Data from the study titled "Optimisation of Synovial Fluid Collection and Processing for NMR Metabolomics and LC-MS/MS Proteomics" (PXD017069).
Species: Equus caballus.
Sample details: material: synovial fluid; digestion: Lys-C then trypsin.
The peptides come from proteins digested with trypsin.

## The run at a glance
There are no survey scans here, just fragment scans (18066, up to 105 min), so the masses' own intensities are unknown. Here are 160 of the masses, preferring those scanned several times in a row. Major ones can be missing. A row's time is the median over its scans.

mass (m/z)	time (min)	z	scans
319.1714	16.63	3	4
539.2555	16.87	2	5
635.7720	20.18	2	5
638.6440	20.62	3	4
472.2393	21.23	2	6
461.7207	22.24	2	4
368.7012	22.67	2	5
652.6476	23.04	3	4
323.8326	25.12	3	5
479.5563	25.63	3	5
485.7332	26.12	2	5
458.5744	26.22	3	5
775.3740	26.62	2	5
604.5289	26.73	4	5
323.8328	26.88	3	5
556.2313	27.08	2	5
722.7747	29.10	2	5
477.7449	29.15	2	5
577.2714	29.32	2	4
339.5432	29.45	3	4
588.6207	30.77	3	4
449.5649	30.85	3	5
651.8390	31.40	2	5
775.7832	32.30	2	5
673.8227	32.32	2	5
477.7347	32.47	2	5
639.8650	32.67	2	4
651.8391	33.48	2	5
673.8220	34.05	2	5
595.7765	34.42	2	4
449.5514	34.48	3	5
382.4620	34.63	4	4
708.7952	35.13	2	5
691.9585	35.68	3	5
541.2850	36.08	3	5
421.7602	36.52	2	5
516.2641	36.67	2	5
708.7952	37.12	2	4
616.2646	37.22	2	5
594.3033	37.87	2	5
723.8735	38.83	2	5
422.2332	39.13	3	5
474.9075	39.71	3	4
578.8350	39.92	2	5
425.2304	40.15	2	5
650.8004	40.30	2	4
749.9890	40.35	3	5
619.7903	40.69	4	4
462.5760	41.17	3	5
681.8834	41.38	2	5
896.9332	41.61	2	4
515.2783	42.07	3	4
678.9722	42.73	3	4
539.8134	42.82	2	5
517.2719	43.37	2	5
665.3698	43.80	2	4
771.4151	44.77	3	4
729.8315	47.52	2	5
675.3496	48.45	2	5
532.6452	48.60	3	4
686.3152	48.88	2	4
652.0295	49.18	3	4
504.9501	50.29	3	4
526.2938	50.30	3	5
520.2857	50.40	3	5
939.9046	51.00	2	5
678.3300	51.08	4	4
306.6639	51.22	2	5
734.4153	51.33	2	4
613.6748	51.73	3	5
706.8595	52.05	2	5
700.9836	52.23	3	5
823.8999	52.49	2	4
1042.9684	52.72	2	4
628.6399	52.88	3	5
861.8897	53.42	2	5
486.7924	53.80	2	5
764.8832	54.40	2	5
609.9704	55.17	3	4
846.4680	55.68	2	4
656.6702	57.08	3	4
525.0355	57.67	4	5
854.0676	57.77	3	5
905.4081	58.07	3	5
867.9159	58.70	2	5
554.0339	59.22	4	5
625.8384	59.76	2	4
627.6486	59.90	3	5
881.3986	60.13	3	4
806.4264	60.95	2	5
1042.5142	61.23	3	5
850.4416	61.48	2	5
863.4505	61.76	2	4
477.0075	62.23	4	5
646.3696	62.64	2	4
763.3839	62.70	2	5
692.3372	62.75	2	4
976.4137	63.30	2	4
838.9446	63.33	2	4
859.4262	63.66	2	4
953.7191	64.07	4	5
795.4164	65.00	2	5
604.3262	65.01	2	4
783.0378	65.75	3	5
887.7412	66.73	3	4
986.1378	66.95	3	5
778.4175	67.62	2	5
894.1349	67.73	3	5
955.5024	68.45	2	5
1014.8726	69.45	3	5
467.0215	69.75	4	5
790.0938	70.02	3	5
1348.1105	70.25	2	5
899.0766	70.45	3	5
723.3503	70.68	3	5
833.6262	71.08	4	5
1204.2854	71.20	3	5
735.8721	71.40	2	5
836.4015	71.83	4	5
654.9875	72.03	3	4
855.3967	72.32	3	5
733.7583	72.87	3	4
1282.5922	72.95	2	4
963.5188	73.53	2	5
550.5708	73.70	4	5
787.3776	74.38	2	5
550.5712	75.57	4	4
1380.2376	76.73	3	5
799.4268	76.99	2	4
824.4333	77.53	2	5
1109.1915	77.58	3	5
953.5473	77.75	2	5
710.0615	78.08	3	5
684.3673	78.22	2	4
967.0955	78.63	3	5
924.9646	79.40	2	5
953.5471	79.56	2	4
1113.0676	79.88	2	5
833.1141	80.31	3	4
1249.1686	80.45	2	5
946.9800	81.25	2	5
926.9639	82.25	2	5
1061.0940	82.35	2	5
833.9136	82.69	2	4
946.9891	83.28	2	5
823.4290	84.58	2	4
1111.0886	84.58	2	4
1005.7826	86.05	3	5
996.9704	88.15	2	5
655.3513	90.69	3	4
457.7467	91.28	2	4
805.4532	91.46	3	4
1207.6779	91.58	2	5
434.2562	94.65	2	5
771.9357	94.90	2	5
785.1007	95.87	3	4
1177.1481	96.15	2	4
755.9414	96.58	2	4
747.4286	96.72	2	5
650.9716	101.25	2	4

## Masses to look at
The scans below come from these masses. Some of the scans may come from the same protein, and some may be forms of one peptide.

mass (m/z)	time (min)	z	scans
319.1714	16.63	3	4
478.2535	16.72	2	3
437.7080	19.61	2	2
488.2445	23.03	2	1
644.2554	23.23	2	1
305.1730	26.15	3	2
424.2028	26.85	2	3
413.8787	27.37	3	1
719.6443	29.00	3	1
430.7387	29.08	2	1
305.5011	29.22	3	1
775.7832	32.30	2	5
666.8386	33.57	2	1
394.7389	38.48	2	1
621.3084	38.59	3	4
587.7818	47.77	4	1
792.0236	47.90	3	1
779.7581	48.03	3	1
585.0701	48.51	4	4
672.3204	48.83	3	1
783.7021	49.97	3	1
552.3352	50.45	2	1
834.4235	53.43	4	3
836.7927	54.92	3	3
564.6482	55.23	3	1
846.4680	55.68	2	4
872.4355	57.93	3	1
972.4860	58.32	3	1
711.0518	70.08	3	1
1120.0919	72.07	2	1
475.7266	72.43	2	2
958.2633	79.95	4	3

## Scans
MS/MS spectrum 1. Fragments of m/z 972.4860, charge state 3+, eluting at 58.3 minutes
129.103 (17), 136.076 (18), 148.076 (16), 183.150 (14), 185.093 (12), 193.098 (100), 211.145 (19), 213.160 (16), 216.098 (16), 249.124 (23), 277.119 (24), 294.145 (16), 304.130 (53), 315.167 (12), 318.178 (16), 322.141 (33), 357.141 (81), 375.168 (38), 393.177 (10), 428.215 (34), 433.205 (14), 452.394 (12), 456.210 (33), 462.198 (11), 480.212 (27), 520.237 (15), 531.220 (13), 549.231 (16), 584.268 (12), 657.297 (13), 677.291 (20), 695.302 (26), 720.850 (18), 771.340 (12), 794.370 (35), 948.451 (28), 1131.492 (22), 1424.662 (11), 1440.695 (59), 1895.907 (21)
Candidate: unknown

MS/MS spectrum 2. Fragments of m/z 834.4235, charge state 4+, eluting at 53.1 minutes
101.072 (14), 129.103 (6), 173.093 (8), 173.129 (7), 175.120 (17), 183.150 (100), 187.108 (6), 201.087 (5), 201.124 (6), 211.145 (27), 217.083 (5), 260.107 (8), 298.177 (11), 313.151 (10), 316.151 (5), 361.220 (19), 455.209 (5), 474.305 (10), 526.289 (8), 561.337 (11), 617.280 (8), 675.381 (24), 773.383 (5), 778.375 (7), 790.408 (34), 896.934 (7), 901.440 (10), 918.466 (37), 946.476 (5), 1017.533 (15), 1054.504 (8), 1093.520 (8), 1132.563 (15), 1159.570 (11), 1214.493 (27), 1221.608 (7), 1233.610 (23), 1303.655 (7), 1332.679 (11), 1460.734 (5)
Candidate: PISIDYRTEIDKPSQMQVTDVQDNSISVR, 99%
Protein: Fibronectin (FN1, Q28377)
Assignments:
m/z 101.072: immonium Q
m/z 173.129: internal IS-CO
m/z 175.120: y1
m/z 183.150: a2
m/z 187.108: internal SV
m/z 201.124: internal IS
m/z 211.145: b2
m/z 217.083: internal TD
m/z 260.107: internal QM
m/z 298.177: b3
m/z 313.151: internal PSQ
m/z 316.151: internal SID
m/z 361.220: y3
m/z 474.305: y4
m/z 526.289: b5
m/z 561.337: y5
m/z 675.381: y6
m/z 773.383: b20+++
m/z 790.408: y7
m/z 901.440: y8-NH3
m/z 918.466: y8
m/z 1017.533: y9
m/z 1132.563: y10
m/z 1159.570: b20++
m/z 1233.610: y11
m/z 1303.655: b11
m/z 1332.679: y12
m/z 1460.734: y13

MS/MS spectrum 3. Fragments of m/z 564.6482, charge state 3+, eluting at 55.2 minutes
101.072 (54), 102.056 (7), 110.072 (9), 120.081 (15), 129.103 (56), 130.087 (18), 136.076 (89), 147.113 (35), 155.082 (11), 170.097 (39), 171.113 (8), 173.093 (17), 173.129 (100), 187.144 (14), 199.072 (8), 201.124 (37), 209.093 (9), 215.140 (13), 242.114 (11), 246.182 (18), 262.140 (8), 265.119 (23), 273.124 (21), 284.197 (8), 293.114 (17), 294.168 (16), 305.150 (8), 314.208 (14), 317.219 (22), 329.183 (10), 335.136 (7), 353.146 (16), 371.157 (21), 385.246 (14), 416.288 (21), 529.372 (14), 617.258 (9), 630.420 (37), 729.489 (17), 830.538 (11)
Candidate: SLQPGSEYTVTLVAVK, 99%
Protein: Fibronectin (FN1, Q28377)
Assignments:
m/z 101.072: immonium Q
m/z 102.056: immonium E
m/z 129.103: y1-H2O
m/z 130.087: y1-NH3
m/z 136.076: immonium Y
m/z 147.113: y1
m/z 155.082: internal PG
m/z 171.113: internal VA
m/z 173.129: a2
m/z 187.144: internal TL-CO
m/z 201.124: b2
m/z 215.140: internal TL
m/z 242.114: internal PGS
m/z 246.182: y2
m/z 265.119: internal YT
m/z 284.197: internal LVA
m/z 293.114: internal EY
m/z 314.208: internal VTL
m/z 317.219: y3
m/z 329.183: b3
m/z 371.157: internal PGSE
m/z 385.246: internal TLVA
m/z 416.288: y4
m/z 529.372: y5
m/z 630.420: y6
m/z 729.489: y7
m/z 830.538: y8

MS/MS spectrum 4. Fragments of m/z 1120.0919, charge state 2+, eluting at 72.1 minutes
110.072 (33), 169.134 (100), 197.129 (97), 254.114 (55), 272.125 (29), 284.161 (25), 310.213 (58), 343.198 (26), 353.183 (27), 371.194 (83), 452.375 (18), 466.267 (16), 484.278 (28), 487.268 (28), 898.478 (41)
Candidate: SSPVIIDASTAIDAPSNLHFLA, 60%
Protein: Fibronectin (FN1, Q28377), if the peptide is right
Assignments:
m/z 110.072: immonium H
m/z 169.134: internal PV-CO
m/z 197.129: internal PV
m/z 254.114: b3-H2O
m/z 272.125: b3
m/z 284.161: internal SPV
m/z 310.213: internal PVI
m/z 343.198: a4
m/z 353.183: b4-H2O
m/z 371.194: b4
m/z 466.267: b5-H2O
m/z 484.278: b5
m/z 487.268: y4
m/z 898.478: y8

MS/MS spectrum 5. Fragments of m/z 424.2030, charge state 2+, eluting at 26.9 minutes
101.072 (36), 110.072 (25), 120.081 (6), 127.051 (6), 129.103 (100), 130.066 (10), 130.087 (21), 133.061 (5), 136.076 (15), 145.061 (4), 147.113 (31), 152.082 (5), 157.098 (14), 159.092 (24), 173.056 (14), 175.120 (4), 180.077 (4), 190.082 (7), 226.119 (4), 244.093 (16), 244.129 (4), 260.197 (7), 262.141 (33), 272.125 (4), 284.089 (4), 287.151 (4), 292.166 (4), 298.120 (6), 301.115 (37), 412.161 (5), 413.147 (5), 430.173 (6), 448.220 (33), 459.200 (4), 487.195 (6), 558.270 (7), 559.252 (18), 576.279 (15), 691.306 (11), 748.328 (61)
Candidate: VGDQWDK, 99%
Protein: Fibronectin (FN1, Q28377)
Assignments:
m/z 101.072: immonium Q
m/z 129.103: a2
m/z 130.087: y1-NH3
m/z 145.061: internal GD-CO
m/z 147.113: y1
m/z 157.098: b2
m/z 159.092: immonium W
m/z 173.056: internal GD
m/z 244.093: internal DQ
m/z 244.129: a3
m/z 262.141: y2
m/z 272.125: b3
m/z 301.115: internal GDQ
m/z 430.173: internal DQW
m/z 448.220: y3
m/z 487.195: internal GDQW
m/z 558.270: y4-H2O
m/z 559.252: y4-NH3
m/z 576.279: y4
m/z 691.306: y5
m/z 748.328: y6

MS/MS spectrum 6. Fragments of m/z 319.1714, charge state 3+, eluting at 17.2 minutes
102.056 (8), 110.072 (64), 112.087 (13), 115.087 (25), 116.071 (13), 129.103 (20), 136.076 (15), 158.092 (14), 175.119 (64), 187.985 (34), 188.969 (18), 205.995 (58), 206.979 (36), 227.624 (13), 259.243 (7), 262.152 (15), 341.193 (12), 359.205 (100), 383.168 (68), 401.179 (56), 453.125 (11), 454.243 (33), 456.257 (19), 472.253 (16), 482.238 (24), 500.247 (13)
Candidate: EDRVPPSR, 99%
Protein: Fibronectin (FN1, Q28377)
Assignments:
m/z 102.056: a1
m/z 112.087: immonium R-NH3
m/z 158.092: y1-NH3
m/z 175.119: y1
m/z 262.152: y2
m/z 341.193: y3-H2O
m/z 359.205: y3
m/z 383.168: b3-H2O
m/z 401.179: b3
m/z 456.257: y4
m/z 472.253: a4
m/z 482.238: b4-H2O
m/z 500.247: b4

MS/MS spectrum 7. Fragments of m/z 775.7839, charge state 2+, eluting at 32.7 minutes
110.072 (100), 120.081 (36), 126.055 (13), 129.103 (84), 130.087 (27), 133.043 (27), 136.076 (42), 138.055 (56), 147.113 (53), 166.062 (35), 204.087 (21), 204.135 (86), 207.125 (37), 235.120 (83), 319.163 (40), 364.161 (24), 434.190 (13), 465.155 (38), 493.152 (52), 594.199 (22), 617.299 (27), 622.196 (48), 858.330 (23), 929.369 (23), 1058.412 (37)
Candidate: unknown

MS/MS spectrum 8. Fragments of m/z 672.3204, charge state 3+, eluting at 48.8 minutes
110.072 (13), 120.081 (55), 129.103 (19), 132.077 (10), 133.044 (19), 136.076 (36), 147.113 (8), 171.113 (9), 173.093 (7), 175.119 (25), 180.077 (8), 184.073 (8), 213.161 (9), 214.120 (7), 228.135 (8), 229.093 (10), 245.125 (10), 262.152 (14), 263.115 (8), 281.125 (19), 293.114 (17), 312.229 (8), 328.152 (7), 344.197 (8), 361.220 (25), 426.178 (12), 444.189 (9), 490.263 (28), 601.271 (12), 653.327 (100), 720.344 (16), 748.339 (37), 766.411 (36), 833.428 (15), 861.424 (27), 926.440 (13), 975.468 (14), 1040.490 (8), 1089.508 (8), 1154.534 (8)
Candidate: NNRESFLNNC(cam)IYEVSR, 99%
Protein: Afamin (AFM, F7B3I5)
Assignments:
m/z 120.081: immonium F
m/z 133.044: immonium C(cam)
m/z 136.076: immonium Y
m/z 175.119: y1
m/z 228.135: internal LN
m/z 229.093: b2
m/z 245.125: y2-NH3
m/z 262.152: y2
m/z 293.114: internal YE
m/z 344.197: y3-NH3
m/z 361.220: y3
m/z 490.263: y4
m/z 601.271: b5
m/z 653.327: y5
m/z 720.344: a6
m/z 748.339: b6
m/z 766.411: y6
m/z 833.428: a7
m/z 861.424: b7
m/z 926.440: y7
m/z 975.468: b8
m/z 1040.490: y8
m/z 1089.508: b9
m/z 1154.534: y9

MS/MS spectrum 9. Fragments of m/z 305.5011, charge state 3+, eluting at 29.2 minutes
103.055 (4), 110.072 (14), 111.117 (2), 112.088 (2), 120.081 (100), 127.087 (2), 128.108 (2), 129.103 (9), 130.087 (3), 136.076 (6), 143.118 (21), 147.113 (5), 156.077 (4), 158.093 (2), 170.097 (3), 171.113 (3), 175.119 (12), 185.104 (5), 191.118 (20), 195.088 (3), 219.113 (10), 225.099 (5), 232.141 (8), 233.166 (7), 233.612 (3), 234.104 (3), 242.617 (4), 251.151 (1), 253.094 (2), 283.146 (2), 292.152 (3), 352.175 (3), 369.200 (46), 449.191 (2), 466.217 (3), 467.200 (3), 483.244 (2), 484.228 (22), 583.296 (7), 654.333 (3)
Candidate: IFAVN(deam)HGR, 99%
Protein: Fibronectin (FN1, Q28377)
Assignments:
m/z 110.072: immonium H
m/z 112.088: immonium R-NH3
m/z 120.081: immonium F
m/z 143.118: internal AV-CO
m/z 158.093: y1-NH3
m/z 171.113: internal AV
m/z 175.119: y1
m/z 185.104: y3++
m/z 191.118: internal FA-CO
m/z 195.088: internal HG
m/z 219.113: internal FA
m/z 225.099: internal N(deam)H-CO
m/z 232.141: y2
m/z 233.166: a2
m/z 234.104: y4-NH3++
m/z 242.617: y4++
m/z 253.094: internal N(deam)H
m/z 292.152: y5++
m/z 352.175: y3-NH3
m/z 369.200: y3
m/z 466.217: y4-H2O
m/z 467.200: y4-NH3
m/z 484.228: y4
m/z 583.296: y5
m/z 654.333: y6

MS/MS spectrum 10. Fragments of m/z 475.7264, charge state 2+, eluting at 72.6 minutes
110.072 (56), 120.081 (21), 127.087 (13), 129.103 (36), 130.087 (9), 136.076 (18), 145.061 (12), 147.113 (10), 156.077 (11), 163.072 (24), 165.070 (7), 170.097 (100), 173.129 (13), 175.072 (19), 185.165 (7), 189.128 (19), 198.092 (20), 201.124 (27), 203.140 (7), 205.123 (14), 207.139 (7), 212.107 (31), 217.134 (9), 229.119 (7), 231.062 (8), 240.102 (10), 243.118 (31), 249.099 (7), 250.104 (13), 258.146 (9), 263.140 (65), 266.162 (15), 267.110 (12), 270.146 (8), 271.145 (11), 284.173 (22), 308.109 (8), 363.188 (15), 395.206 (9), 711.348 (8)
Candidate: KENSESEK, 40%
Protein: peptidylprolyl isomerase (PPIG, F7AW99), if the peptide is right
Assignments:
m/z 129.103: y1-H2O
m/z 130.087: y1-NH3
m/z 147.113: y1
m/z 258.146: b2
m/z 363.188: y3

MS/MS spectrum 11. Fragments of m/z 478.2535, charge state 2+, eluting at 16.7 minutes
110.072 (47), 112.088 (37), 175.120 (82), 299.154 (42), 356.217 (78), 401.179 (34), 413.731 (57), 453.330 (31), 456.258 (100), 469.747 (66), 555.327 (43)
Same neutral mass as scan 6, in a different charge state and at about the same time. Shared peaks include scan 6's b3, y1 and y4.
Candidate: EDRVPPSR, 99%
Protein: Fibronectin (FN1, Q28377)
Assignments:
m/z 112.088: immonium R-NH3
m/z 175.120: y1
m/z 299.154: b5++
m/z 356.217: y6++
m/z 401.179: b3
m/z 413.731: y7++
m/z 456.258: y4
m/z 555.327: y5

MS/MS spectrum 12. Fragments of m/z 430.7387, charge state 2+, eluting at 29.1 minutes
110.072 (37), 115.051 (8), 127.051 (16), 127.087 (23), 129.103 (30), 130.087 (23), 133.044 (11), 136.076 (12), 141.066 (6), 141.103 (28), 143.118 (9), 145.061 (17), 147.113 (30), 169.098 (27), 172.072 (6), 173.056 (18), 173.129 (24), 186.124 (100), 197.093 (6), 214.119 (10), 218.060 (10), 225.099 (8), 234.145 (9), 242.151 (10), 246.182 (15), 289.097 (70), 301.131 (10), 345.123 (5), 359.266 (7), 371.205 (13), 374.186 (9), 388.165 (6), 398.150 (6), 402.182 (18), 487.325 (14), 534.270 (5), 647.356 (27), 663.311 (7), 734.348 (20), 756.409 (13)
Candidate: NVC(cam)GALVK, 99%
Protein: Afamin (AFM, F7B3I5)
Assignments:
m/z 129.103: y1-H2O
m/z 130.087: y1-NH3
m/z 133.044: immonium C(cam)
m/z 147.113: y1
m/z 186.124: a2
m/z 197.093: b2-NH3
m/z 214.119: b2
m/z 242.151: internal GAL
m/z 246.182: y2
m/z 289.097: internal C(cam)GA
m/z 359.266: y3
m/z 388.165: internal VC(cam)GA
m/z 402.182: internal C(cam)GAL
m/z 487.325: y5
m/z 647.356: y6
Apparently also in the isolation window: DGGGASLAEYHSK, 3+, precursor 431.20. Ions: b2 173.056, y2 234.145, y3 371.205, y4 534.270, y5 663.311, y6 734.348

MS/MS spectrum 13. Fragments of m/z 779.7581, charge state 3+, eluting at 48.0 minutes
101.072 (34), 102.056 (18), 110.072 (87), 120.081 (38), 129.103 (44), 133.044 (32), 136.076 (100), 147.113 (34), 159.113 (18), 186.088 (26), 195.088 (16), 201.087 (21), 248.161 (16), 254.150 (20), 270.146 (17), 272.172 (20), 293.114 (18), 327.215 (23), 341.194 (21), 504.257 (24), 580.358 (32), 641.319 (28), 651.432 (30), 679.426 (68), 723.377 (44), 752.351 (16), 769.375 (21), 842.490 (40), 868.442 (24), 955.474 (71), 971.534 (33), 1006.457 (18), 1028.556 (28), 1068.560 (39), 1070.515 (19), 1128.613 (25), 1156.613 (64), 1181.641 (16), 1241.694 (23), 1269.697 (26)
Candidate: GLRPGVVYEGQLISVQHYGHK, 99%
Protein: Fibronectin (FN1, Q28377)
Assignments:
m/z 101.072: immonium Q
m/z 102.056: immonium E
m/z 110.072: immonium H
m/z 129.103: y1-H2O
m/z 136.076: immonium Y
m/z 147.113: y1
m/z 186.088: internal GQ
m/z 195.088: internal GH
m/z 254.150: internal PGV
m/z 293.114: internal YE
m/z 327.215: b3
m/z 341.194: y3
m/z 504.257: y4
m/z 580.358: b6
m/z 641.319: y5
m/z 651.432: a7
m/z 679.426: b7
m/z 752.351: y6-NH3
m/z 769.375: y6
m/z 842.490: b8
m/z 868.442: y7
m/z 955.474: y8
m/z 971.534: b9
m/z 1028.556: b10
m/z 1068.560: y9
m/z 1128.613: a11
m/z 1156.613: b11
m/z 1181.641: y10
m/z 1241.694: a12
m/z 1269.697: b12

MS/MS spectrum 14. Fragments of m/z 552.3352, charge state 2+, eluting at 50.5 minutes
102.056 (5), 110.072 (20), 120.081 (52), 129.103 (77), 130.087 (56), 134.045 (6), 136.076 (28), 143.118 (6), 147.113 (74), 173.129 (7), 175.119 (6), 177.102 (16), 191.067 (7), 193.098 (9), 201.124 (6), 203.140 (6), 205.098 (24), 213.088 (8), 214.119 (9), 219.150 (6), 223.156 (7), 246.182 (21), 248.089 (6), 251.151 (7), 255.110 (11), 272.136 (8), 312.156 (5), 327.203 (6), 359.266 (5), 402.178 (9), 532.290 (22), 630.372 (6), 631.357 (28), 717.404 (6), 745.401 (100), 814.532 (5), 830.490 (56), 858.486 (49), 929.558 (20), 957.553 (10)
Candidate: DRFLVNLVK, 99%
Protein: Afamin (AFM, F7B3I5)
Assignments:
m/z 120.081: immonium F
m/z 129.103: y1-H2O
m/z 130.087: y1-NH3
m/z 147.113: y1
m/z 214.119: internal VN
m/z 246.182: y2
m/z 255.110: b2-NH3
m/z 272.136: b2
m/z 327.203: internal LVN
m/z 359.266: y3
m/z 402.178: b3-NH3
m/z 532.290: b4
m/z 631.357: b5
m/z 717.404: a6
m/z 745.401: b6
m/z 830.490: a7
m/z 858.486: b7
m/z 929.558: a8
m/z 957.553: b8

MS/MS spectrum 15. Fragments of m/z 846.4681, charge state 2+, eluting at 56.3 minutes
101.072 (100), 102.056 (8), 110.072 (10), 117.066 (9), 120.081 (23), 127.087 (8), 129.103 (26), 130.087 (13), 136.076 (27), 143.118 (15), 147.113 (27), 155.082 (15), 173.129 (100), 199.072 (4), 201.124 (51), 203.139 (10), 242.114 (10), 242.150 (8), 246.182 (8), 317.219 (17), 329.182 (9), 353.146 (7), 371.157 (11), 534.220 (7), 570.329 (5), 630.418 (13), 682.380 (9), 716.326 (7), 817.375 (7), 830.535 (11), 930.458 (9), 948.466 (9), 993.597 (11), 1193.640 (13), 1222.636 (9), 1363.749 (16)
Same neutral mass as scan 3, in a different charge state. Shared peaks include scan 3's b2, b3, y1, y2, y3, y6 and y8.
Candidate: SLQPGSEYTVTLVAVK, 99%
Protein: Fibronectin (FN1, Q28377)
Assignments:
m/z 101.072: immonium Q
m/z 102.056: immonium E
m/z 127.087: internal PG-CO
m/z 129.103: y1-H2O
m/z 130.087: y1-NH3
m/z 136.076: immonium Y
m/z 147.113: y1
m/z 155.082: internal PG
m/z 173.129: a2
m/z 201.124: b2
m/z 242.114: internal PGS
m/z 242.150: internal LQ
m/z 246.182: y2
m/z 317.219: y3
m/z 329.182: b3
m/z 371.157: internal PGSE
m/z 534.220: internal PGSEY
m/z 630.418: y6
m/z 682.380: y13++
m/z 830.535: y8
m/z 993.597: y9
m/z 1363.749: y13

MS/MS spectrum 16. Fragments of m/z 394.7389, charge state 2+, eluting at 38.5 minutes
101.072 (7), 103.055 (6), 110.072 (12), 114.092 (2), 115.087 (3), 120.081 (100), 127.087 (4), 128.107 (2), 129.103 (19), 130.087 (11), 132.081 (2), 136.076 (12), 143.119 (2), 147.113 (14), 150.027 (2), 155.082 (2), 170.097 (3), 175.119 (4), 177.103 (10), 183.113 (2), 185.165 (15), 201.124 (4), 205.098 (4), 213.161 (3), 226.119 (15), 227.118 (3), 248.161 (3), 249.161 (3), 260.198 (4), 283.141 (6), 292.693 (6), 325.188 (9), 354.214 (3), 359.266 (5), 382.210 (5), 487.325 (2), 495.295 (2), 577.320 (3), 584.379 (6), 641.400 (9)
Candidate: FGPQVLK, 99%
Protein: Afamin (AFM, F7B3I5)
Assignments:
m/z 101.072: immonium Q
m/z 120.081: immonium F
m/z 127.087: internal GP-CO
m/z 129.103: y1-H2O
m/z 130.087: y1-NH3
m/z 147.113: y1
m/z 155.082: internal GP
m/z 177.103: a2
m/z 185.165: internal VL-CO
m/z 205.098: b2
m/z 213.161: internal VL
m/z 226.119: internal PQ
m/z 260.198: y2
m/z 283.141: internal GPQ
m/z 292.693: y5++
m/z 325.188: internal PQV
m/z 359.266: y3
m/z 382.210: internal GPQV
m/z 487.325: y4
m/z 584.379: y5
m/z 641.400: y6

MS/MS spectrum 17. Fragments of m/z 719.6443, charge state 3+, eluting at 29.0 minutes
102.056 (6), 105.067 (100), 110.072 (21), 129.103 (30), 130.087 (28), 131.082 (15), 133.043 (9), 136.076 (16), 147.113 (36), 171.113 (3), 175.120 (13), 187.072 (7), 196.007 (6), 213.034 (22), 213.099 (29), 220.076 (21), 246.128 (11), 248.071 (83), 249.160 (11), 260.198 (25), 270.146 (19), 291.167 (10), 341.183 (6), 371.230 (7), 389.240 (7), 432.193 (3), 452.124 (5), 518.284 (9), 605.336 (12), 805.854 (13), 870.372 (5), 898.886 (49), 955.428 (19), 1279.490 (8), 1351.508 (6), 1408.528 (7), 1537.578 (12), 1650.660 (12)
Candidate: SC(cam)IGETSESRQC(cam)EDEELK, 90%
Protein: Complement component C7 (C7, A0A9L0TLN0)
Assignments:
m/z 102.056: immonium E
m/z 129.103: y1-H2O
m/z 130.087: y1-NH3
m/z 133.043: immonium C(cam)
m/z 147.113: y1
m/z 171.113: internal IG
m/z 187.072: internal GE
m/z 220.076: a2
m/z 248.071: b2
m/z 260.198: y2
m/z 371.230: y3-H2O
m/z 389.240: y3
m/z 518.284: y4
m/z 805.854: y13++
m/z 870.372: y14++
m/z 898.886: y15++
m/z 955.428: y16++

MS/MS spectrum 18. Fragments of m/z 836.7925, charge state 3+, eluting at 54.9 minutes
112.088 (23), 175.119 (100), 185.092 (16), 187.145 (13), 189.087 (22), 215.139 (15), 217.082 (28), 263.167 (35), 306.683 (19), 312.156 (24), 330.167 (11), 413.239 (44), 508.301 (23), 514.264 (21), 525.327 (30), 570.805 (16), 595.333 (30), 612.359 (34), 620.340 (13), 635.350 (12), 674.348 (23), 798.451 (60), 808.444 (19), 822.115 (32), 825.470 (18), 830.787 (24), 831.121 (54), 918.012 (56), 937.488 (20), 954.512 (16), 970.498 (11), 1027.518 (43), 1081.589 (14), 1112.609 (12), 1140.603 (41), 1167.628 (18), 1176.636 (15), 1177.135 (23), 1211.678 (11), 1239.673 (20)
Candidate: DTLTSRPAQGIVTTLENVSPPRR, 99%
Protein: Fibronectin (FN1, Q28377)
Assignments:
m/z 112.088: immonium R-NH3
m/z 175.119: y1
m/z 185.092: internal SP
m/z 187.145: internal TL-CO
m/z 189.087: a2
m/z 215.139: internal TL
m/z 217.082: b2
m/z 263.167: y4++
m/z 306.683: y5++
m/z 312.156: b3-H2O
m/z 330.167: b3
m/z 413.239: y7++
m/z 508.301: y4-NH3
m/z 514.264: b10++
m/z 525.327: y4
m/z 570.805: b11++
m/z 595.333: y5-NH3
m/z 612.359: y5
m/z 620.340: b12++
m/z 635.350: y11++
m/z 674.348: b6
m/z 798.451: y22+++
m/z 808.444: y7-NH3
m/z 825.470: y7
m/z 830.787: prec-H2O+++
m/z 831.121: prec-NH3+++
m/z 918.012: y17++
m/z 937.488: y8-NH3
m/z 954.512: y8
m/z 970.498: b9
m/z 1027.518: b10
m/z 1081.589: y20-NH3++
m/z 1112.609: a11
m/z 1140.603: b11
m/z 1167.628: b22++
m/z 1211.678: a12
m/z 1239.673: b12

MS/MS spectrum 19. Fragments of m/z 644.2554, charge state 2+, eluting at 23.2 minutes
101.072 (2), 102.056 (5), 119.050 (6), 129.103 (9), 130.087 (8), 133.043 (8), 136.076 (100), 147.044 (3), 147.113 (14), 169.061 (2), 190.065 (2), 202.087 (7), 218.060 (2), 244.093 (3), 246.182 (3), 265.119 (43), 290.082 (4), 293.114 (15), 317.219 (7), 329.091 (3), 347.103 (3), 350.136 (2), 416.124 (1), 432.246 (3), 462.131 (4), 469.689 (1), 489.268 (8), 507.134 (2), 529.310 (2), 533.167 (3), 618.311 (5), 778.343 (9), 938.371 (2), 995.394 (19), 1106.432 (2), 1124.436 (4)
Candidate: YEGC(cam)C(cam)EGDAVK, 99%
Protein: Afamin (AFM, F7B3I5)
Assignments:
m/z 102.056: immonium E
m/z 129.103: y1-H2O
m/z 130.087: y1-NH3
m/z 133.043: immonium C(cam)
m/z 136.076: immonium Y
m/z 147.113: y1
m/z 190.065: internal GC(cam)-CO
m/z 218.060: internal GC(cam)
m/z 244.093: internal GDA
m/z 246.182: y2
m/z 265.119: a2
m/z 290.082: internal C(cam)E
m/z 293.114: b2
m/z 317.219: y3
m/z 329.091: internal EGC(cam)-H2O
m/z 347.103: internal EGC(cam)
m/z 350.136: b3
m/z 432.246: y4
m/z 462.131: internal C(cam)EGD
m/z 469.689: y8++
m/z 489.268: y5
m/z 507.134: internal EGC(cam)C(cam)
m/z 618.311: y6
m/z 778.343: y7
m/z 938.371: y8
m/z 995.394: y9
m/z 1106.432: y10-H2O
m/z 1124.436: y10

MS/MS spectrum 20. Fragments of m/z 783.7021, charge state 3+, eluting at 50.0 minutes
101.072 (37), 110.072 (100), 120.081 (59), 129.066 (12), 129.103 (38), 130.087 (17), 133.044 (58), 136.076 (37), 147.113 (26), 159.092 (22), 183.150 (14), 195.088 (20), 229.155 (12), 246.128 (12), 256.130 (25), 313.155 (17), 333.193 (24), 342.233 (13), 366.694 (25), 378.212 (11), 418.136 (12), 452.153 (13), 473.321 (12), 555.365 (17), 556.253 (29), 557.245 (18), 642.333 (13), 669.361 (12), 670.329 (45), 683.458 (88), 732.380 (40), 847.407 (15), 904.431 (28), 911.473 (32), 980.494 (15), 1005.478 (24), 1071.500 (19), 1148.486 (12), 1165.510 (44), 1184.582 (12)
Candidate: DNRGNLLQC(cam)IC(cam)TGN(deam)GRGEWK, 99%
Protein: Fibronectin (FN1, Q28377)
Assignments:
m/z 101.072: immonium Q
m/z 129.103: y1-H2O
m/z 130.087: y1-NH3
m/z 133.044: immonium C(cam)
m/z 147.113: y1
m/z 159.092: immonium W
m/z 333.193: y2
m/z 366.694: y6++
m/z 557.245: b5
m/z 642.333: a6
m/z 670.329: b6
m/z 732.380: y6
m/z 847.407: y7
m/z 904.431: y8
m/z 911.473: b8
m/z 1005.478: y9
m/z 1071.500: b9
m/z 1148.486: y10-NH3
m/z 1165.510: y10
m/z 1184.582: b10

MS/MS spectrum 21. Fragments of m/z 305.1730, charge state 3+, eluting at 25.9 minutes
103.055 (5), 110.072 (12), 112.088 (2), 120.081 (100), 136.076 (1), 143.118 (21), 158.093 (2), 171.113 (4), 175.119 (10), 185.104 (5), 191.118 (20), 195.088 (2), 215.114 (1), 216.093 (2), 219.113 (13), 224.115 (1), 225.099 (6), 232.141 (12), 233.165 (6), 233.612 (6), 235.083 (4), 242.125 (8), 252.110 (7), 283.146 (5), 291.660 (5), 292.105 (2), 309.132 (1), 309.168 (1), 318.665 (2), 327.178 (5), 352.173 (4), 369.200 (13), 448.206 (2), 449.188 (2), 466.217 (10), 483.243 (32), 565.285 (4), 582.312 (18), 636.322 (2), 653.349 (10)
Relative to scan 9, this peptide measures about 0.98 Da lighter. The peaks in common include that scan's y1, y2, y3 and y3++. Shifted by that mass, divided by the ion's charge: scan 9's y4 to 483.243, y4++ to 242.125, y5 to 582.312, y5++ to 291.660, y6 to 653.349.
Candidate: IFAVNHGR, 99%
Protein: Fibronectin (FN1, Q28377)
Assignments:
m/z 110.072: immonium H
m/z 112.088: immonium R-NH3
m/z 120.081: immonium F
m/z 143.118: internal AV-CO
m/z 158.093: y1-NH3
m/z 171.113: internal AV
m/z 175.119: y1
m/z 185.104: y3++
m/z 191.118: internal FA-CO
m/z 195.088: internal HG
m/z 215.114: y2-NH3
m/z 219.113: internal FA
m/z 224.115: internal NH-CO
m/z 232.141: y2
m/z 233.165: a2
m/z 233.612: y4-NH3++
m/z 242.125: y4++
m/z 252.110: internal NH
m/z 283.146: y5-NH3++
m/z 291.660: y5++
m/z 309.132: internal NHG
m/z 318.665: y6-NH3++
m/z 327.178: y6++
m/z 352.173: y3-NH3
m/z 369.200: y3
m/z 466.217: y4-NH3
m/z 483.243: y4
m/z 565.285: y5-NH3
m/z 582.312: y5
m/z 636.322: y6-NH3
m/z 653.349: y6

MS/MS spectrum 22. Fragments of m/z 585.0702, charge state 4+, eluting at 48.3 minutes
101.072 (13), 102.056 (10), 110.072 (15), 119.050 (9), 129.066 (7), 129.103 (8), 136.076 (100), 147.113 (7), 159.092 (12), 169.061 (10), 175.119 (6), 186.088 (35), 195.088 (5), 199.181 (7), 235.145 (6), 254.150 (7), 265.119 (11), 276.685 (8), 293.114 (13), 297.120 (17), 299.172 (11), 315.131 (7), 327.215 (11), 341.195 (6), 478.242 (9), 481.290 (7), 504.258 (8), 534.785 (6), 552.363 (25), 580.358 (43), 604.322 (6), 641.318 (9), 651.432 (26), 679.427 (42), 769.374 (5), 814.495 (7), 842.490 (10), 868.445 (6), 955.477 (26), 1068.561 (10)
The same neutral mass as scan 13, in a different charge state and at about the same time. Recurring here: that scan's y1, y3, y4, y5, y6, y7, y8 and y9.
Candidate: GLRPGVVYEGQLISVQHYGHK, 99%
Protein: Fibronectin (FN1, Q28377)
Assignments:
m/z 101.072: immonium Q
m/z 102.056: immonium E
m/z 110.072: immonium H
m/z 129.103: y1-H2O
m/z 136.076: immonium Y
m/z 147.113: y1
m/z 186.088: internal GQ
m/z 195.088: internal GH
m/z 254.150: internal PGV
m/z 265.119: internal YE-CO
m/z 293.114: internal YE
m/z 297.120: internal EGQ-H2O
m/z 299.172: internal GQL
m/z 315.131: internal EGQ
m/z 327.215: b3
m/z 341.195: y3
m/z 478.242: y8++
m/z 481.290: b5
m/z 504.258: y4
m/z 534.785: y9++
m/z 552.363: a6
m/z 580.358: b6
m/z 641.318: y5
m/z 651.432: a7
m/z 679.427: b7
m/z 769.374: y6
m/z 814.495: a8
m/z 842.490: b8
m/z 868.445: y7
m/z 955.477: y8
m/z 1068.561: y9

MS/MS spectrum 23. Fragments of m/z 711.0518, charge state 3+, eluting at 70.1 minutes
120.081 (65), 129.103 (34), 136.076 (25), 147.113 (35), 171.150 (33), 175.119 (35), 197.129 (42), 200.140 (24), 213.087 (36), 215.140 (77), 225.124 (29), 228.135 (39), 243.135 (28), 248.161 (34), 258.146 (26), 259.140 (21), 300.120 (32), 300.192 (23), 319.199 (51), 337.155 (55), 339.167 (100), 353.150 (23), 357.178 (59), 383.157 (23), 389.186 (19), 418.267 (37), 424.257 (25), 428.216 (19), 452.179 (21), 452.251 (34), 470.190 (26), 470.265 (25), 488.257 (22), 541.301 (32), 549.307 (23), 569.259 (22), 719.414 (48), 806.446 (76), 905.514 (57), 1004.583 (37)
Candidate: EINLAPDSTSVVVSGLMVATK, 99%
Protein: Fibronectin (FN1, Q28377)
Assignments:
m/z 129.103: y1-H2O
m/z 147.113: y1
m/z 200.140: internal IN-CO
m/z 213.087: internal PD
m/z 215.140: a2
m/z 225.124: b2-H2O
m/z 228.135: internal IN
m/z 243.135: b2
m/z 248.161: y2
m/z 258.146: internal SGL
m/z 300.120: internal PDS
m/z 319.199: y3
m/z 339.167: b3-H2O
m/z 357.178: b3
m/z 389.186: internal SGLM
m/z 418.267: y4
m/z 452.251: b4-H2O
m/z 470.265: b4
m/z 541.301: b5
m/z 549.307: y5
m/z 719.414: y7
m/z 806.446: y8
m/z 905.514: y9
m/z 1004.583: y10

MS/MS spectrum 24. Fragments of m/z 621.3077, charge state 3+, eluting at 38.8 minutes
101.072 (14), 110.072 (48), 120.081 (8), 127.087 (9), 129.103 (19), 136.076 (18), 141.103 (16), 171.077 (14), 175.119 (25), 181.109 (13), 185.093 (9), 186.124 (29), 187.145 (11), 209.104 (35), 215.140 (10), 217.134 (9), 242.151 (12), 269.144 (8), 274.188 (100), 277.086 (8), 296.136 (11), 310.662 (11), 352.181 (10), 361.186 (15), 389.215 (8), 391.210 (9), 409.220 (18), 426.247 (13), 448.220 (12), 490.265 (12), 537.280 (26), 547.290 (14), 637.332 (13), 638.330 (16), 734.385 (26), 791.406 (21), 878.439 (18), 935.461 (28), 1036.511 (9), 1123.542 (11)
Candidate: HASLQTTSTGSGPFTDVR, 99%
Protein: Fibronectin (FN1, Q28377)
Assignments:
m/z 101.072: immonium Q
m/z 110.072: immonium H
m/z 120.081: immonium F
m/z 175.119: y1
m/z 181.109: a2
m/z 209.104: b2
m/z 242.151: internal LQ
m/z 269.144: b5++
m/z 274.188: y2
m/z 296.136: b3
m/z 310.662: b6-H2O++
m/z 361.186: b7-H2O++
m/z 389.215: y3
m/z 391.210: b4-H2O
m/z 409.220: b4
m/z 490.265: y4
m/z 537.280: b5
m/z 637.332: y5
m/z 638.330: b6
m/z 734.385: y6
m/z 791.406: y7
m/z 878.439: y8
m/z 935.461: y9
m/z 1036.511: y10
m/z 1123.542: y11

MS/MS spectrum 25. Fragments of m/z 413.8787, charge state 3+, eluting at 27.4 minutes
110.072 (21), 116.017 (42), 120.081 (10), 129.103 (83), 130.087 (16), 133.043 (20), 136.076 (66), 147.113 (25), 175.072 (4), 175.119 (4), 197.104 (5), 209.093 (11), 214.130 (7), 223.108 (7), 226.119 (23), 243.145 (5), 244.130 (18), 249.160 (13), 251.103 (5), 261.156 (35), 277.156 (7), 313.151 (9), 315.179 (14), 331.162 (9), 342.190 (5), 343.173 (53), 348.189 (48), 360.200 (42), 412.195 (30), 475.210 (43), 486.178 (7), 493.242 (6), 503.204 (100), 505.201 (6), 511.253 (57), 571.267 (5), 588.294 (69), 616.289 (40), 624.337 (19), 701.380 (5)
Candidate: RGEC(cam)IIYSNK, 99%
Protein: Afamin (AFM, F7B3I5)
Assignments:
m/z 129.103: y1-H2O
m/z 130.087: y1-NH3
m/z 133.043: immonium C(cam)
m/z 136.076: immonium Y
m/z 147.113: y1
m/z 197.104: b2-NH3
m/z 214.130: b2
m/z 223.108: internal YS-CO
m/z 243.145: y2-H2O
m/z 244.130: y2-NH3
m/z 249.160: internal IY-CO
m/z 251.103: internal YS
m/z 261.156: y2
m/z 277.156: internal IY
m/z 315.179: a3
m/z 331.162: y3-NH3
m/z 343.173: b3
m/z 348.189: y3
m/z 475.210: a4
m/z 486.178: b4-NH3
m/z 493.242: y4-H2O
m/z 503.204: b4
m/z 511.253: y4
m/z 588.294: a5
m/z 616.289: b5
m/z 624.337: y5

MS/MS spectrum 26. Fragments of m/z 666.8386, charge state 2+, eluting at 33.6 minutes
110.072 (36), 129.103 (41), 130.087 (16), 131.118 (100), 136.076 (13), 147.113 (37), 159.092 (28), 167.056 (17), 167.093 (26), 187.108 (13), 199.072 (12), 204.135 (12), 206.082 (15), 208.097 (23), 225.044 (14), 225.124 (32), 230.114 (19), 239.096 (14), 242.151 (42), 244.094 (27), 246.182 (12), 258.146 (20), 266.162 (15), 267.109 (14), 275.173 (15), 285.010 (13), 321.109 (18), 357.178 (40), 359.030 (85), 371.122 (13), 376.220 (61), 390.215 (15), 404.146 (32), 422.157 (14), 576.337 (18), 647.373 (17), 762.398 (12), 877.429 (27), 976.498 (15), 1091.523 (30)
Candidate: LQDVDDASITQK, 99%
Protein: Afamin (AFM, F7B3I5)
Assignments:
m/z 129.103: y1-H2O
m/z 130.087: y1-NH3
m/z 147.113: y1
m/z 225.124: b2-NH3
m/z 242.151: b2
m/z 258.146: y2-NH3
m/z 275.173: y2
m/z 357.178: b3
m/z 376.220: y3
m/z 576.337: y5
m/z 647.373: y6
m/z 762.398: y7
m/z 877.429: y8
m/z 976.498: y9
m/z 1091.523: y10

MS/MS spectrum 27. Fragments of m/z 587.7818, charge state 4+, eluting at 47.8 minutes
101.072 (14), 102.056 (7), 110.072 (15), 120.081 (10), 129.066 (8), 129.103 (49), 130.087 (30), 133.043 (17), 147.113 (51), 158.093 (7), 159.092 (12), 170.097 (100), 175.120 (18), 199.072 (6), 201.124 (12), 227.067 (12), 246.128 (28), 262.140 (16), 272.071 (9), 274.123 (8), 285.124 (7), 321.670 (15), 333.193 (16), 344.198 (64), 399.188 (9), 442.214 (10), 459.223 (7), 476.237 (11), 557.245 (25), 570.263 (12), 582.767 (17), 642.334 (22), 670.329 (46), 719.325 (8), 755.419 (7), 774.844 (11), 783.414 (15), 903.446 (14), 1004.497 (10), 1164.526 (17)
Against scan 20, this peptide measures about 0.99 Da lighter. Shared peaks include that scan's b5, b6, y1 and y2. Shifted by that mass: that scan's y8 to 903.446, y9 to 1004.497, y10 to 1164.526.
Candidate: DNRGNLLQC(cam)IC(cam)TGNGRGEWK, 90%
Protein: Fibronectin (FN1, Q28377)
Assignments:
m/z 101.072: immonium Q
m/z 102.056: immonium E
m/z 129.103: y1-H2O
m/z 130.087: y1-NH3
m/z 133.043: immonium C(cam)
m/z 147.113: y1
m/z 159.092: immonium W
m/z 333.193: y2
m/z 557.245: b5
m/z 582.767: y10++
m/z 642.334: a6
m/z 670.329: b6
m/z 719.325: y12++
m/z 755.419: a7
m/z 774.844: y13-NH3++
m/z 783.414: b7
m/z 903.446: y8
m/z 1004.497: y9
m/z 1164.526: y10

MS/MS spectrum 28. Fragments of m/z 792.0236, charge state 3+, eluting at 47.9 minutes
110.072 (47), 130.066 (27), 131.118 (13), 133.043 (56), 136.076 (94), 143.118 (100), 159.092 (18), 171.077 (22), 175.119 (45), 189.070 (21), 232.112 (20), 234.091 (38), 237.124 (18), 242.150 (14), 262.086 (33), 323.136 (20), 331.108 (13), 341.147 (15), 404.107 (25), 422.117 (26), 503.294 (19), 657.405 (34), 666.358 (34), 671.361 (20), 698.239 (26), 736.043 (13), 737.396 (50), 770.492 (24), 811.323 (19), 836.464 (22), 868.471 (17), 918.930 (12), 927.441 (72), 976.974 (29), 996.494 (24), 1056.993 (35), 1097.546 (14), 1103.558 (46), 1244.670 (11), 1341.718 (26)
Candidate: C(cam)TC(cam)VGNGRGEWTC(cam)VAYSQLR, 99%
Protein: Fibronectin (FN1, Q28377)
Assignments:
m/z 133.043: a1
m/z 136.076: immonium Y
m/z 159.092: immonium W
m/z 175.119: y1
m/z 234.091: a2
m/z 242.150: internal QL
m/z 262.086: b2
m/z 404.107: b3-H2O
m/z 422.117: b3
m/z 503.294: y4
m/z 666.358: y5
m/z 737.396: y6
m/z 836.464: y7
m/z 918.930: y16-NH3++
m/z 927.441: y16++
m/z 976.974: y17++
m/z 996.494: y8
m/z 1056.993: y18++
m/z 1097.546: y9

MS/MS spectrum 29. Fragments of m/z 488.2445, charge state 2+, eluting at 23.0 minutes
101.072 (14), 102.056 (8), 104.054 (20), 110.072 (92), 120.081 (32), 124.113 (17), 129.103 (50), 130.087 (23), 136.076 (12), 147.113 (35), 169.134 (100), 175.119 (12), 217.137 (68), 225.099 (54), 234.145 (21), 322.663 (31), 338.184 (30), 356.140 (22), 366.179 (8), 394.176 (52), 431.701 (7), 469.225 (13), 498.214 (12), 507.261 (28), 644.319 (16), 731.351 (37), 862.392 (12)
Candidate: IMSHIC(cam)SK, 99%
Protein: Afamin (AFM, F7B3I5)
Assignments:
m/z 104.054: immonium M
m/z 110.072: immonium H
m/z 129.103: y1-H2O
m/z 130.087: y1-NH3
m/z 147.113: y1
m/z 217.137: a2
m/z 225.099: internal SH
m/z 234.145: y2
m/z 322.663: y5++
m/z 338.184: internal SHI
m/z 356.140: internal MSH
m/z 366.179: y6++
m/z 394.176: y3
m/z 431.701: y7++
m/z 469.225: b4
m/z 498.214: internal SHIC(cam)
m/z 507.261: y4
m/z 644.319: y5
m/z 731.351: y6
m/z 862.392: y7

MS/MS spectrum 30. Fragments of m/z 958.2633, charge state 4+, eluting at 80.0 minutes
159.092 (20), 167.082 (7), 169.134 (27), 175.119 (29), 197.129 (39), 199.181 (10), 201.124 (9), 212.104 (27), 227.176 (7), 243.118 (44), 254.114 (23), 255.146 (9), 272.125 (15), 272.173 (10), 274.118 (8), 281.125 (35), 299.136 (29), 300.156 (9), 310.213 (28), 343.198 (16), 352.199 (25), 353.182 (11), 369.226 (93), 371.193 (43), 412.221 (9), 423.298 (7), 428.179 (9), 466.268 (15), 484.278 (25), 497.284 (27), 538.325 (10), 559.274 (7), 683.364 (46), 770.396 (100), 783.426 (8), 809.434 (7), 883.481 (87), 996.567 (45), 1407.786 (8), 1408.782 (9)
Candidate: SSPVIIDASTAIDAPSNLHFLATTPNSLLISWQPPR, 90%
Protein: Fibronectin (FN1, Q28377)
Assignments:
m/z 159.092: immonium W
m/z 169.134: internal PV-CO
m/z 175.119: y1
m/z 197.129: internal PV
m/z 199.181: internal II-CO
m/z 201.124: internal SL
m/z 212.104: internal PN
m/z 227.176: internal II
m/z 254.114: b3-H2O
m/z 255.146: y2-NH3
m/z 272.125: b3
m/z 272.173: y2
m/z 274.118: internal SW
m/z 281.125: internal PSN-H2O
m/z 299.136: internal PSN
m/z 300.156: internal IDA
m/z 310.213: internal PVI
m/z 343.198: a4
m/z 352.199: y3-NH3
m/z 353.182: b4-H2O
m/z 369.226: y3
m/z 371.193: b4
m/z 412.221: internal PSNL
m/z 423.298: internal PVII
m/z 466.268: b5-H2O
m/z 484.278: b5
m/z 497.284: y4
m/z 538.325: internal PVIID
m/z 683.364: y5
m/z 770.396: y6
m/z 783.426: b8
m/z 883.481: y7
m/z 996.567: y8
m/z 1407.786: y12
m/z 1408.782: y12 M+1

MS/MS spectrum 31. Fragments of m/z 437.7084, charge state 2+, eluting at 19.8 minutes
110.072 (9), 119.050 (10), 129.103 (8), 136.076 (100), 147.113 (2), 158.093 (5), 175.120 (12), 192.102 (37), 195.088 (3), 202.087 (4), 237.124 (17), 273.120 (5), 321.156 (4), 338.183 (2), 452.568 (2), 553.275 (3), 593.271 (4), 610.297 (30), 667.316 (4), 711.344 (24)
Candidate: YTGNTYR, 95%
Protein: Fibronectin (FN1, Q28377)
Assignments:
m/z 136.076: immonium Y
m/z 158.093: y1-NH3
m/z 175.120: y1
m/z 237.124: a2
m/z 273.120: internal TGN
m/z 321.156: y2-NH3
m/z 338.183: y2
m/z 553.275: y4
m/z 593.271: y5-NH3
m/z 610.297: y5
m/z 711.344: y6

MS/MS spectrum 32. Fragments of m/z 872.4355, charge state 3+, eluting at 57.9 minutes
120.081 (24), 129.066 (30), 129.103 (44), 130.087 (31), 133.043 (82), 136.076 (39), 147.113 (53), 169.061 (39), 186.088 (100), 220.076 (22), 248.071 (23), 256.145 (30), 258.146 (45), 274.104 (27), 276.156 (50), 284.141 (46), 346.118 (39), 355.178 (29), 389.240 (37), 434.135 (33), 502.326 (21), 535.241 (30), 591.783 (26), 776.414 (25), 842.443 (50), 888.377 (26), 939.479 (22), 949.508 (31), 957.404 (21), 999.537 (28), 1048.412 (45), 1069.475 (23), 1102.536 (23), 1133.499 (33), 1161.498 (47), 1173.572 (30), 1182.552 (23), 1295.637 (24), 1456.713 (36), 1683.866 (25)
Candidate: GQC(cam)SGEVTLPDC(cam)PRLTNDILLEK, 90%
Protein: Afamin (AFM, F7B3I5)
Assignments:
m/z 129.103: y1-H2O
m/z 130.087: y1-NH3
m/z 133.043: immonium C(cam)
m/z 147.113: y1
m/z 169.061: b2-NH3
m/z 186.088: b2
m/z 258.146: y2-H2O
m/z 274.104: internal SGE
m/z 276.156: y2
m/z 346.118: b3
m/z 389.240: y3
m/z 434.135: internal C(cam)SGE
m/z 502.326: y4
m/z 842.443: y14++
m/z 949.508: y16++
m/z 1683.866: y14

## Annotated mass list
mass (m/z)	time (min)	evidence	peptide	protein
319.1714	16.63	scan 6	EDRVPPSR	FN1
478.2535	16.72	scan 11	EDRVPPSR	FN1
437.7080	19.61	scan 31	YTGNTYR	FN1
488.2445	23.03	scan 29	IMSHIC(cam)SK	AFM
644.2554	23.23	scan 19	YEGC(cam)C(cam)EGDAVK	AFM
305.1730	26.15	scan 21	IFAVNHGR	FN1
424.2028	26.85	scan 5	VGDQWDK	FN1
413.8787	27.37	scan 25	RGEC(cam)IIYSNK	AFM
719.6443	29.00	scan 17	SC(cam)IGETSESRQC(cam)EDEELK	Complement component C7 (A0A9L0TLN0)
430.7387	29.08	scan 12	NVC(cam)GALVK	AFM
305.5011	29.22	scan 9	IFAVN(deam)HGR	FN1
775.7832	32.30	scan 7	no label	-
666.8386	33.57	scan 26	LQDVDDASITQK	AFM
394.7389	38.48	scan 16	FGPQVLK	AFM
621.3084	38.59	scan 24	HASLQTTSTGSGPFTDVR	FN1
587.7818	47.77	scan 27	DNRGNLLQC(cam)IC(cam)TGNGRGEWK	FN1
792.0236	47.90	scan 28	C(cam)TC(cam)VGNGRGEWTC(cam)VAYSQLR	FN1
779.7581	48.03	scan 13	GLRPGVVYEGQLISVQHYGHK	FN1
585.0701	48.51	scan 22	GLRPGVVYEGQLISVQHYGHK	FN1
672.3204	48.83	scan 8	NNRESFLNNC(cam)IYEVSR	AFM
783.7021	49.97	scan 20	DNRGNLLQC(cam)IC(cam)TGN(deam)GRGEWK	FN1
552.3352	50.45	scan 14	DRFLVNLVK	AFM
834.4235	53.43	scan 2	PISIDYRTEIDKPSQMQVTDVQDNSISVR	FN1
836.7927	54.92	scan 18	DTLTSRPAQGIVTTLENVSPPRR	FN1
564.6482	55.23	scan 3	SLQPGSEYTVTLVAVK	FN1
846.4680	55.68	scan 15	SLQPGSEYTVTLVAVK	FN1
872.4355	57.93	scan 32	GQC(cam)SGEVTLPDC(cam)PRLTNDILLEK	AFM
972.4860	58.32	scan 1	no label	-
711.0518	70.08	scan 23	EINLAPDSTSVVVSGLMVATK	FN1
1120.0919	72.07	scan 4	SSPVIIDASTAIDAPSNLHFLA (uncertain)	FN1, if the peptide is right
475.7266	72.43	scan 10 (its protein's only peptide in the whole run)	KENSESEK (only a guess)	PPIG, if the peptide is right (rests on one peptide)
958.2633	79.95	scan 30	SSPVIIDASTAIDAPSNLHFLATTPNSLLISWQPPR	FN1

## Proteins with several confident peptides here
- Scans 2, 3, 5, 6, 9, 11, 13, 15, 18, 20, 21, 22, 23, 24, 27, 28, 30 and 31: 13 peptides of Fibronectin (FN1, Q28377). These scans cover residues 101-107, 250-269, 273-290, 480-486, 496-515, 670-690, 977-984, 1055-1070, 1494-1501, 1624-1652, 1858-1878, 1888-1910 and 1983-2018 of its 2477 residues. Scan 4 may belong here too.
- Scans 8, 12, 14, 16, 19, 25, 26, 29 and 32: 9 peptides of Afamin (AFM, F7B3I5). These scans cover residues 26-37, 75-97, 153-168, 222-236, 266-276, 284-291, 310-319 and 548-556 of its 604 residues.